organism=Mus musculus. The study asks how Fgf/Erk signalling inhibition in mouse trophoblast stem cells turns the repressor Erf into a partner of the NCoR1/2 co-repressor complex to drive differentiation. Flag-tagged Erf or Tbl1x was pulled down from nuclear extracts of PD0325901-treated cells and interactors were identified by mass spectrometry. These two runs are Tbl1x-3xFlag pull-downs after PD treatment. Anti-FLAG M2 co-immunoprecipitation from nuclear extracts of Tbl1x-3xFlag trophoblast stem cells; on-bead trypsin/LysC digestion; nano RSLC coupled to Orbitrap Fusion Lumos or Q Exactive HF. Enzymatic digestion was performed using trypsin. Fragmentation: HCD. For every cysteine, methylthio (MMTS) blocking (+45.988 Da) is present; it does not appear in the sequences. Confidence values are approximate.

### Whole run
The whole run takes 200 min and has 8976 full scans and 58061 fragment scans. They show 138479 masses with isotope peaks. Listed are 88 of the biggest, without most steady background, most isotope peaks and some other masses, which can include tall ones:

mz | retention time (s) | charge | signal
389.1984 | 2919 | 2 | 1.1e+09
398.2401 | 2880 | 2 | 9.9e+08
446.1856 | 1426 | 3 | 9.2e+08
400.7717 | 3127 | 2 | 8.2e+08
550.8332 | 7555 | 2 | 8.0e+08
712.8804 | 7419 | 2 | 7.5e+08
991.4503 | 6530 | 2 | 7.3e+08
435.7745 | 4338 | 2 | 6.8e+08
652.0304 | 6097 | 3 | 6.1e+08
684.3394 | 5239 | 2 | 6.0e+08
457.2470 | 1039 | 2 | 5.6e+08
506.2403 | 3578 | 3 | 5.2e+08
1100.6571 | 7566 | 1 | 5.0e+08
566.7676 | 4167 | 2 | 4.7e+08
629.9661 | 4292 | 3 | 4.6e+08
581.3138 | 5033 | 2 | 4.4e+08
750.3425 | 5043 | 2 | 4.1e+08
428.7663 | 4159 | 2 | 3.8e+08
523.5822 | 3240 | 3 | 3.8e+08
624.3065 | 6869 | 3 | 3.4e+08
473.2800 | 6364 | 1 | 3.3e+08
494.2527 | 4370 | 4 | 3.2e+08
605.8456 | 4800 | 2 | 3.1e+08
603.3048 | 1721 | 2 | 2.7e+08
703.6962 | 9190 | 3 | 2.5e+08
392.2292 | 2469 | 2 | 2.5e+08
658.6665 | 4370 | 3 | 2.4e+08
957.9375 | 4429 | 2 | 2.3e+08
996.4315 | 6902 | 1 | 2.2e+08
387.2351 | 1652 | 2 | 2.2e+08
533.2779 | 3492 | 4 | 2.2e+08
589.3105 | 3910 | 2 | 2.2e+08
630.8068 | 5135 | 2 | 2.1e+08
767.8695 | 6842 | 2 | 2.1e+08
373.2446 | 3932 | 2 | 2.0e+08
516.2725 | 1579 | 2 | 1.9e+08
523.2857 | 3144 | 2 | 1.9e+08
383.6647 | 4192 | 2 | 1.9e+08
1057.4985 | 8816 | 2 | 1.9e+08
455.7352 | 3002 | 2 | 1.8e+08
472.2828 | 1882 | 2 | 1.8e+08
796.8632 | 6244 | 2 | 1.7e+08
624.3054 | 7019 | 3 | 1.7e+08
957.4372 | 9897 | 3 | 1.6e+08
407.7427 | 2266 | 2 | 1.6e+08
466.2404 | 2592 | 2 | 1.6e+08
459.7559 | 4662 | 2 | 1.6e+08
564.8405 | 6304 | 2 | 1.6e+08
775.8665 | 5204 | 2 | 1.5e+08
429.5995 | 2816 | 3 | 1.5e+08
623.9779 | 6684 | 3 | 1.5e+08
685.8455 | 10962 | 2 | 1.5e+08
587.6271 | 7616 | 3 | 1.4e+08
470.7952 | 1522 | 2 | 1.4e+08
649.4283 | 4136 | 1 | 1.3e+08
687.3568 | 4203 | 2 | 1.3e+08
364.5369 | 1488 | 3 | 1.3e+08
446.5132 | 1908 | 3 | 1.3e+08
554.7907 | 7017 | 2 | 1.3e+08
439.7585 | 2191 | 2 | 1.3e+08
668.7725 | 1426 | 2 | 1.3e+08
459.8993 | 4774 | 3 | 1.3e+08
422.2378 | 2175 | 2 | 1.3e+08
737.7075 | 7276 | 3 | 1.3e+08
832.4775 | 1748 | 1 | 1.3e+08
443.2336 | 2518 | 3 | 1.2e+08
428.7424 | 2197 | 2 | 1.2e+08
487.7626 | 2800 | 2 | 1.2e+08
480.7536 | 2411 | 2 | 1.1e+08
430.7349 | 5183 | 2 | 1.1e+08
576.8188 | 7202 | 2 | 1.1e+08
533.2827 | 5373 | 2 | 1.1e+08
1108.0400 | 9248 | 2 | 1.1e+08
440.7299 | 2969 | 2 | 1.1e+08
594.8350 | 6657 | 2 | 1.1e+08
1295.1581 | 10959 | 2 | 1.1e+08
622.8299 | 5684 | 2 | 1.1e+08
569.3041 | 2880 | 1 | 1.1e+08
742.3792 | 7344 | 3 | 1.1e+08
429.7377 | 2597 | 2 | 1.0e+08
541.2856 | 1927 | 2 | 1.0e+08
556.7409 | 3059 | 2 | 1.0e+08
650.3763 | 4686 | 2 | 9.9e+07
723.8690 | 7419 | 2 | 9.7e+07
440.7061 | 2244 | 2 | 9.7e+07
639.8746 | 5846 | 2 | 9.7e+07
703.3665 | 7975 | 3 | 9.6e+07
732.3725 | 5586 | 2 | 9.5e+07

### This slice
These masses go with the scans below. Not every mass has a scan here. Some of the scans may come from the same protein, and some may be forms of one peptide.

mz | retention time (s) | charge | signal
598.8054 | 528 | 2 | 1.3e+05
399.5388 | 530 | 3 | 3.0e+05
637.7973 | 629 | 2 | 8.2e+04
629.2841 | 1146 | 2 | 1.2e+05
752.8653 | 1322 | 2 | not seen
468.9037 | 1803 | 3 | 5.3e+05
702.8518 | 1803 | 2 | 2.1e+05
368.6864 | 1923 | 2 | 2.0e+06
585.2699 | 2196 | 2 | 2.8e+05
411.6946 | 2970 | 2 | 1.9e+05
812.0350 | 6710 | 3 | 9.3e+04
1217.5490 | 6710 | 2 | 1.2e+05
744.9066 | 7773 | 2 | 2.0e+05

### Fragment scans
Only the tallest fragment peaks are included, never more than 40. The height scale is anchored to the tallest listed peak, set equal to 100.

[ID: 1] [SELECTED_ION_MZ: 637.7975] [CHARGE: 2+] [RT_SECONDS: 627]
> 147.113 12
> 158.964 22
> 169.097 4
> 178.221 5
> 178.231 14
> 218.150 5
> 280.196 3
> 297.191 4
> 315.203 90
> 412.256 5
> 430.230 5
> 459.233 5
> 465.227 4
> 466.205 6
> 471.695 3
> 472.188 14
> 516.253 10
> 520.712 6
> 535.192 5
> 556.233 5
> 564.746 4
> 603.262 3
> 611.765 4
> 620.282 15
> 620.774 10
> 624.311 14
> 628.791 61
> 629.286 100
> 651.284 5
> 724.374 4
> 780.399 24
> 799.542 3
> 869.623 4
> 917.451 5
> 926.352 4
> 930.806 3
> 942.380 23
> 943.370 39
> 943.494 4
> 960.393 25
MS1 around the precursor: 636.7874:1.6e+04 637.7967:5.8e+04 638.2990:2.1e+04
Fragment annotation:
m/z 147.113: y(1)
m/z 218.150: y(2)
m/z 315.203: y(3)
m/z 430.230: y(4)
m/z 624.311: y(6)
m/z 780.399: y(8)
m/z 917.451: y(9)
m/z 459.233: y(9)(2+)
m/z 516.253: y(10)(2+)
m/z 651.284: b(6)
m/z 960.393: b(9)
m/z 564.746: b(11)(2+)
m/z 297.191: y(3)-H2O
m/z 535.192: b(5)-NH3
m/z 942.380: b(9)-H2O
m/z 943.370: b(9)-NH3
m/z 471.695: b(9)-H2O(2+)
m/z 472.188: b(9)-NH3(2+)
m/z 520.712: b(10)-NH3(2+)
m/z 556.233: b(11)-NH3(2+)
m/z 628.791: precursor-H2O(2+)
m/z 629.286: precursor-NH3(2+)
m/z 169.097: int. PA
Candidate sequences:
1) QDNHGVGHDPAK, probability 0.99

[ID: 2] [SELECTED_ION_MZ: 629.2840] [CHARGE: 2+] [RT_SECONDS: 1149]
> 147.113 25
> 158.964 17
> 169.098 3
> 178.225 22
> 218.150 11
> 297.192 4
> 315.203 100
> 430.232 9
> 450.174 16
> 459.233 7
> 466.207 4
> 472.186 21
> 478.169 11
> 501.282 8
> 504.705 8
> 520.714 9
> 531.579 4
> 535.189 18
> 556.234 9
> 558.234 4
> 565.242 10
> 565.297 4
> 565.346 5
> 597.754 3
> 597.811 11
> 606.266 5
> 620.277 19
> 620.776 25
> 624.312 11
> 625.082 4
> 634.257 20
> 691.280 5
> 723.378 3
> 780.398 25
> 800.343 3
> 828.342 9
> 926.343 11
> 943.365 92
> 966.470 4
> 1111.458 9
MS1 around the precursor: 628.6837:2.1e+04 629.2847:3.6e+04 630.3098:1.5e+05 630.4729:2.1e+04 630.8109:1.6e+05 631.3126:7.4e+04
Compared with scan 1, this peptide measures about 17.03 Da lighter. Shared peaks include scan 1's y(1), y(2), y(3), y(4), y(6), y(8) and y(9)(2+). Shifted by that mass, divided by the ion's charge: that scan's b(6) to 634.257, b(9) to 943.365, b(11)(2+) to 556.234.
Fragment annotation:
m/z 147.113: y(1)
m/z 218.150: y(2)
m/z 315.203: y(3)
m/z 430.232: y(4)
m/z 624.312: y(6)
m/z 723.378: y(7)
m/z 780.398: y(8)
m/z 459.233: y(9)(2+)
m/z 478.169: b(4)
m/z 535.189: b(5)
m/z 634.257: b(6)
m/z 691.280: b(7)
m/z 828.342: b(8)
m/z 943.365: b(9)
m/z 472.186: b(9)(2+)
m/z 520.714: b(10)(2+)
m/z 1111.458: b(11)
m/z 556.234: b(11)(2+)
m/z 297.192: y(3)-H2O
m/z 926.343: b(9)-NH3
m/z 450.174: a(4)
m/z 606.266: a(6)
m/z 800.343: a(8)
m/z 620.277: precursor-H2O(2+)
m/z 620.776: precursor-NH3(2+)
m/z 169.098: int. PA
Candidate sequences:
1) (-17.03)-QDNHGVGHDPAK, probability 0.99

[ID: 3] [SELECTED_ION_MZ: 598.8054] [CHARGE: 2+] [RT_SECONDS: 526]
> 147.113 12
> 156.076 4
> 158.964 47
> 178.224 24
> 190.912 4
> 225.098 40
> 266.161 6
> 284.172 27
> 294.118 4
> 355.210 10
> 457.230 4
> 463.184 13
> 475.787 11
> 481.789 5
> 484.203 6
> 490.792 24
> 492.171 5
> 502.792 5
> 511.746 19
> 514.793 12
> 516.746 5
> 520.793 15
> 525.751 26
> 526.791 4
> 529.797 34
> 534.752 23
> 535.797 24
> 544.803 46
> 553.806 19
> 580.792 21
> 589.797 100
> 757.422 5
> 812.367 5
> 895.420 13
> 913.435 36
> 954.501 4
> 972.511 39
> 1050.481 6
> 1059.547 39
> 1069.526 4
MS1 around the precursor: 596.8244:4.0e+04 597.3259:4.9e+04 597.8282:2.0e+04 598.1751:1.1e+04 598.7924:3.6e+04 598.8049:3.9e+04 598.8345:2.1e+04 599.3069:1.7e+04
Fragment annotation:
m/z 147.113: y(1)
m/z 284.172: y(2)
m/z 355.210: y(3)
m/z 757.422: y(7)
m/z 972.511: y(9)
m/z 1059.547: y(10)
m/z 225.098: b(2)
m/z 913.435: b(9)
m/z 525.751: b(10)(2+)
m/z 266.161: y(2)-H2O
m/z 954.501: y(9)-H2O
m/z 294.118: b(3)-H2O
m/z 895.420: b(9)-H2O
m/z 516.746: b(10)-H2O(2+)
m/z 589.797: precursor-H2O(2+)
Candidate sequences:
1) HSSQTSTLAHK, probability 0.99

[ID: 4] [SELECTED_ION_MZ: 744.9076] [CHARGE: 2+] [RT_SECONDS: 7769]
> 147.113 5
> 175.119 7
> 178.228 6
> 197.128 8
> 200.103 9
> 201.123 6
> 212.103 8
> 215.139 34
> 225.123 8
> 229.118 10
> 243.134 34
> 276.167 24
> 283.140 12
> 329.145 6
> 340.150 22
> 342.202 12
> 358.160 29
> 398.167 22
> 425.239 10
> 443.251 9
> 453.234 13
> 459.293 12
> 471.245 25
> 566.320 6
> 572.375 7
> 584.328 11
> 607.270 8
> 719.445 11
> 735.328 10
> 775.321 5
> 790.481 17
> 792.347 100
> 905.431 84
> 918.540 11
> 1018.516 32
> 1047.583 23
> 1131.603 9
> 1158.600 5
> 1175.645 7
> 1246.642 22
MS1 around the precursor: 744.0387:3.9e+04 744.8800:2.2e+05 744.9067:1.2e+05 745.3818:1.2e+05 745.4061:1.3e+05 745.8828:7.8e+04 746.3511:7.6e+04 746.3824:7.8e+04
Fragment annotation:
m/z 147.113: y(1)
m/z 459.293: y(4)
m/z 572.375: y(5)
m/z 719.445: y(6)
m/z 790.481: y(7)
m/z 918.540: y(8)
m/z 1047.583: y(9)
m/z 1175.645: y(10)
m/z 243.134: b(2)
m/z 225.123: b(2)-H2O
m/z 215.139: a(2)
m/z 329.145: int. EAQ
Candidate sequences:
1) LEAQEQAFLAQLK, probability 0.99
Further peaks fit a co-eluting peptide: EIDLLLGQTDDTR, 2+, precursor 744.88. Ions: y(1) 175.119, y(2) 276.167, b(3) 358.160, b(4) 471.245, b(5) 584.328, y(5) 607.270, y(6) 735.328, y(7) 792.347, y(8) 905.431, y(9) 1018.516, y(10) 1131.603

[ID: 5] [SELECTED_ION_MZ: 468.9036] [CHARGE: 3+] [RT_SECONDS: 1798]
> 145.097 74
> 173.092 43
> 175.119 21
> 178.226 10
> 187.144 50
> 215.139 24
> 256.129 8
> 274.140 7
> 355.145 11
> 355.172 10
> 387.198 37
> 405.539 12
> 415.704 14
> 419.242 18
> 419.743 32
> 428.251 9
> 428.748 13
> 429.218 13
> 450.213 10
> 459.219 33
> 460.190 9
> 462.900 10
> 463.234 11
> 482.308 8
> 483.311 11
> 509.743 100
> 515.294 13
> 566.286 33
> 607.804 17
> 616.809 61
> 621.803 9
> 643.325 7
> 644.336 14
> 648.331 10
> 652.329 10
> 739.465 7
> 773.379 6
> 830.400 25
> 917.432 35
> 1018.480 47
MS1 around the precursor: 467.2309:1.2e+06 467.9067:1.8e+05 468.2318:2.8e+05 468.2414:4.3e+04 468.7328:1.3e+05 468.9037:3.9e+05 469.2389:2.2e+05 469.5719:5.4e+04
Fragment annotation:
m/z 175.119: y(1)
m/z 387.198: y(3)
m/z 515.294: y(4)
m/z 644.336: y(5)
m/z 773.379: y(6)
m/z 830.400: y(7)
m/z 415.704: y(7)(2+)
m/z 917.432: y(8)
m/z 459.219: y(8)(2+)
m/z 1018.480: y(9)
m/z 509.743: y(9)(2+)
m/z 566.286: y(10)(2+)
m/z 616.809: y(11)(2+)
m/z 652.329: y(12)(2+)
m/z 173.092: b(2)
m/z 274.140: b(3)
m/z 450.213: y(8)-H2O(2+)
m/z 607.804: y(11)-H2O(2+)
m/z 643.325: y(12)-H2O(2+)
m/z 256.129: b(3)-H2O
m/z 145.097: a(2)
m/z 462.900: precursor-H2O(3+)
m/z 187.144: int. TL-CO
m/z 215.139: int. TL
m/z 463.234: precursor-H2O(3+) 13C
Candidate sequences:
1) TATLTSGEEKPDR, probability 0.99

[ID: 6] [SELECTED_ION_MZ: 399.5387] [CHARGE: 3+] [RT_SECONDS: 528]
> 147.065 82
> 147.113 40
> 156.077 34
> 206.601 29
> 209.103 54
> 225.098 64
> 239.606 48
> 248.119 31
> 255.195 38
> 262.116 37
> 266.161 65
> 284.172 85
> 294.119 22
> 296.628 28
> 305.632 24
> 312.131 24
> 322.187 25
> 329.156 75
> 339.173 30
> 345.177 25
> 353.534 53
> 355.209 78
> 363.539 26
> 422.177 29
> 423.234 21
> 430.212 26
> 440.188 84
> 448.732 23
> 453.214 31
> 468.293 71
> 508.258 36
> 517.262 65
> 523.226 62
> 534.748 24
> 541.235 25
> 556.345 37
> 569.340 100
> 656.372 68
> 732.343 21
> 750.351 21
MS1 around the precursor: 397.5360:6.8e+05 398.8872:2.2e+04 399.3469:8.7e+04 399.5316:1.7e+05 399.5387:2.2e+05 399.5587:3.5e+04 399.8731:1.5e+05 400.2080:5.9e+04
The same neutral mass as scan 3, in a different charge state and at about the same time. Recurring here: scan 3's b(2), y(1), y(2) and y(3).
Fragment annotation:
m/z 147.113: y(1)
m/z 284.172: y(2)
m/z 355.209: y(3)
m/z 468.293: y(4)
m/z 569.340: y(5)
m/z 656.372: y(6)
m/z 225.098: b(2)
m/z 312.131: b(3)
m/z 440.188: b(4)
m/z 541.235: b(5)
m/z 266.161: y(2)-H2O
m/z 294.119: b(3)-H2O
m/z 422.177: b(4)-H2O
m/z 523.226: b(5)-H2O
m/z 262.116: b(5)-H2O(2+)
m/z 305.632: b(6)-H2O(2+)
m/z 209.103: int. AH
m/z 322.187: int. LAH
m/z 423.234: int. TLAH
Candidate sequences:
1) HSSQTSTLAHK, probability 0.99

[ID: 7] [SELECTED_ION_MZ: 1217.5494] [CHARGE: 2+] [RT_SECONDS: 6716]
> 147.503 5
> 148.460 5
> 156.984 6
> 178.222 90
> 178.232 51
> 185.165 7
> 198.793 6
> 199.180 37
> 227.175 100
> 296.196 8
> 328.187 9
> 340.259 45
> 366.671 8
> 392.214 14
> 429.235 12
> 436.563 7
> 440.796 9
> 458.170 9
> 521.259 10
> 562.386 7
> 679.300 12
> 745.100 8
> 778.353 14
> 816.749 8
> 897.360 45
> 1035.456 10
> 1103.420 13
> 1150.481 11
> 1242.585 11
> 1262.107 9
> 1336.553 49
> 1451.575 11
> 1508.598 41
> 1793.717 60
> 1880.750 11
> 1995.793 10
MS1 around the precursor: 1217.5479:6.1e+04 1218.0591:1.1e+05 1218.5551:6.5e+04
Fragment annotation:
m/z 392.214: y(4)
m/z 521.259: y(5)
m/z 778.353: y(7)
m/z 1035.456: y(9)
m/z 1150.481: y(10)
m/z 1336.553: y(12)
m/z 1451.575: y(13)
m/z 1508.598: y(14)
m/z 1793.717: y(17)
m/z 897.360: y(17)(2+)
m/z 1880.750: y(18)
m/z 1995.793: y(19)
m/z 227.175: b(2)
m/z 340.259: b(3)
m/z 199.180: a(2)
m/z 328.187: int. LVD
m/z 458.170: int. PGMGD
Candidate sequences:
1) ILLVDSPGMGDGEDEQQEEGTSK, probability 0.99

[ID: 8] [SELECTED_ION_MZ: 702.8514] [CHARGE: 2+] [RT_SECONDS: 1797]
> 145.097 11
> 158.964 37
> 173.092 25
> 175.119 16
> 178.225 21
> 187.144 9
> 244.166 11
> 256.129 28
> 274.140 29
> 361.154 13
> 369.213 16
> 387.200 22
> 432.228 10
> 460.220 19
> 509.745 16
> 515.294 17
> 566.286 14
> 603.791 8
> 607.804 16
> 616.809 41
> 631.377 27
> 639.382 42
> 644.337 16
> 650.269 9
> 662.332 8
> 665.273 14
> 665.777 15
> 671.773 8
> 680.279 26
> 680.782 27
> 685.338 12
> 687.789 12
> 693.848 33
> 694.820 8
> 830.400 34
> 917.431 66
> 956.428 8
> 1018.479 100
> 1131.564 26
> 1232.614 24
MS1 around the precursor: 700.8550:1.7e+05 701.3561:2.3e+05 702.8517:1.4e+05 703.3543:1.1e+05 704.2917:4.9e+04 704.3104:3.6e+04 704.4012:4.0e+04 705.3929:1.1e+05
The same neutral mass as scan 5, at another charge and at about the same time. Recurring here: scan 5's y(4), y(5), y(7), y(8), y(9), y(9)(2+), y(10)(2+) and y(11)(2+).
Fragment annotation:
m/z 175.119: y(1)
m/z 387.200: y(3)
m/z 515.294: y(4)
m/z 644.337: y(5)
m/z 830.400: y(7)
m/z 917.431: y(8)
m/z 1018.479: y(9)
m/z 509.745: y(9)(2+)
m/z 1131.564: y(10)
m/z 566.286: y(10)(2+)
m/z 1232.614: y(11)
m/z 616.809: y(11)(2+)
m/z 173.092: b(2)
m/z 274.140: b(3)
m/z 607.804: y(11)-H2O(2+)
m/z 256.129: b(3)-H2O
m/z 369.213: b(4)-H2O
m/z 145.097: a(2)
m/z 693.848: precursor-H2O(2+)
Candidate sequences:
1) TATLTSGEEKPDR, probability 0.99

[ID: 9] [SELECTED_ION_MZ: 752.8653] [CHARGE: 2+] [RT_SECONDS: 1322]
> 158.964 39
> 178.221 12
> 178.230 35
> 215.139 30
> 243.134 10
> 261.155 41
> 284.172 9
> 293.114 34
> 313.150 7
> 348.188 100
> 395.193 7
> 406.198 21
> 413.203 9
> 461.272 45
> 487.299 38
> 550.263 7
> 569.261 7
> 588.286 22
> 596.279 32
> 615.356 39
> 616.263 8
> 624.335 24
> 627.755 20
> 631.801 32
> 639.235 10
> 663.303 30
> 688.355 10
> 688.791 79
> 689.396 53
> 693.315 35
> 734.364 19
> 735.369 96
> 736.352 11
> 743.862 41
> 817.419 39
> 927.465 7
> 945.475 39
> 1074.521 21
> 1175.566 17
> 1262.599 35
Fragment annotation:
m/z 487.299: y(4)
m/z 615.356: y(5)
m/z 817.419: y(7)
m/z 945.475: y(8)
m/z 1074.521: y(9)
m/z 1175.566: y(10)
m/z 588.286: y(10)(2+)
m/z 1262.599: y(11)
m/z 631.801: y(11)(2+)
m/z 243.134: b(2)
m/z 927.465: y(8)-H2O
m/z 413.203: b(4)-H2O
m/z 215.139: a(2)
m/z 743.862: precursor-H2O(2+)
m/z 313.150: int. QPS
Candidate sequences:
1) ELSTEQSDQPSRK, probability 0.99

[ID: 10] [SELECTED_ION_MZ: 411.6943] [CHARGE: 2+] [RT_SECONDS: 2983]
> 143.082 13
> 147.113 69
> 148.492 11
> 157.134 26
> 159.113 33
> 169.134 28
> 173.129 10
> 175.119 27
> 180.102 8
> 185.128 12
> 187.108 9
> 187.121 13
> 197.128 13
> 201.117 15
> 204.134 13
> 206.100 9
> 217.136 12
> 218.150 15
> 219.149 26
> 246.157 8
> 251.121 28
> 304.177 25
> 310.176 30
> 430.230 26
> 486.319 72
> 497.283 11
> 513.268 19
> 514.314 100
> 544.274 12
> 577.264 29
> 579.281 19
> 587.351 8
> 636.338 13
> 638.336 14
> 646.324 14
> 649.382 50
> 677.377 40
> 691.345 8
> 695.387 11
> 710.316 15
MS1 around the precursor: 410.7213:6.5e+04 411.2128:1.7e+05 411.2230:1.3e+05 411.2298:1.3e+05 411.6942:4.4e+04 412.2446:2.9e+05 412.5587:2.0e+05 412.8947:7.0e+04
Fragment annotation:
m/z 147.113: y(1)
m/z 204.134: y(2)
m/z 430.230: y(4)
m/z 544.274: y(5)
m/z 691.345: y(6)
m/z 187.108: y(2)-NH3
m/z 251.121: a(2)
Candidate sequences:
1) MFNPEGK, probability 0.98

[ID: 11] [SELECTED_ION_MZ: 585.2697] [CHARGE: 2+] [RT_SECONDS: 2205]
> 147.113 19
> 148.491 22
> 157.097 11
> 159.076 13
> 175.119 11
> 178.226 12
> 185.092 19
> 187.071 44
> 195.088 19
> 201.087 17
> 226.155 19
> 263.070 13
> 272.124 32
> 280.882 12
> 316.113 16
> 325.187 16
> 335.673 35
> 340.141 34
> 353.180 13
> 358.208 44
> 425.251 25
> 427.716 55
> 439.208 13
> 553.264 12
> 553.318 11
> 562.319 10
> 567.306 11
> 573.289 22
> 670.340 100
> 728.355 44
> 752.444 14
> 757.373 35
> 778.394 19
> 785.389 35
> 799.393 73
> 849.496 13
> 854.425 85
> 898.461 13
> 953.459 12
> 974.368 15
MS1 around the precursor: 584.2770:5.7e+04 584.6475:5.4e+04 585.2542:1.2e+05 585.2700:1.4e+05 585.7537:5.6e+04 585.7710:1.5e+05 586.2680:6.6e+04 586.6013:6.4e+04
Fragment annotation:
m/z 147.113: y(1)
m/z 573.289: y(5)
m/z 670.340: y(6)
m/z 335.673: y(6)(2+)
m/z 757.373: y(7)
m/z 854.425: y(8)
m/z 427.716: y(8)(2+)
m/z 187.071: b(2)
m/z 316.113: b(3)
m/z 159.076: a(2)
m/z 157.097: int. PS-CO
m/z 185.092: int. PS
m/z 353.180: int. SPPA
Candidate sequences:
1) ADEPSPPAEEK, probability 0.99
Further peaks fit a co-eluting peptide: EAAVAGPSEPGGK, 2+, precursor 585.29. Ions: b(2) 201.087, b(3) 272.124, y(4) 358.208, y(8) 728.355, y(9) 799.393, y(10) 898.461

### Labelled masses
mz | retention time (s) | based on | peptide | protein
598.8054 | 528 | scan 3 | HSSQTSTLAHK | Ccnt1
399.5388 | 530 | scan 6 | HSSQTSTLAHK | Ccnt1
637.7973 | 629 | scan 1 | QDNHGVGHDPAK | Gpatch4
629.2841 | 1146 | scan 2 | (-17.03)-QDNHGVGHDPAK | Gpatch4
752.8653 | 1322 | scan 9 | ELSTEQSDQPSRK | Gpatch4
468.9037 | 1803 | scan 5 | TATLTSGEEKPDR | Gpatch4
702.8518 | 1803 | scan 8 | TATLTSGEEKPDR | Gpatch4
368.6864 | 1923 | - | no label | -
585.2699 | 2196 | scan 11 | ADEPSPPAEEK | Gtf3c4
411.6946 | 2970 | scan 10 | MFNPEGK | Gtf3c4
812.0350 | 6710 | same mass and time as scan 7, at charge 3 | ILLVDSPGMGDGEDEQQEEGTSK | Gtf3c4
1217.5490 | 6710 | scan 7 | ILLVDSPGMGDGEDEQQEEGTSK | Gtf3c4
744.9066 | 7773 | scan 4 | LEAQEQAFLAQLK | Gpatch4

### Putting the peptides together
- Scans 1, 2, 4, 5, 8 and 9: 4 peptides of G patch domain-containing protein 4 (Gpatch4, Q3TFK5). These scans cover residues 47-58, 112-124, 174-186 and 271-283 of its 415 residues.
- Scans 7, 10 and 11: 3 peptides of General transcription factor 3C polypeptide 4 (Gtf3c4, Q8BMQ2). These scans cover residues 13-23, 146-152 and 602-624 of its 817 residues.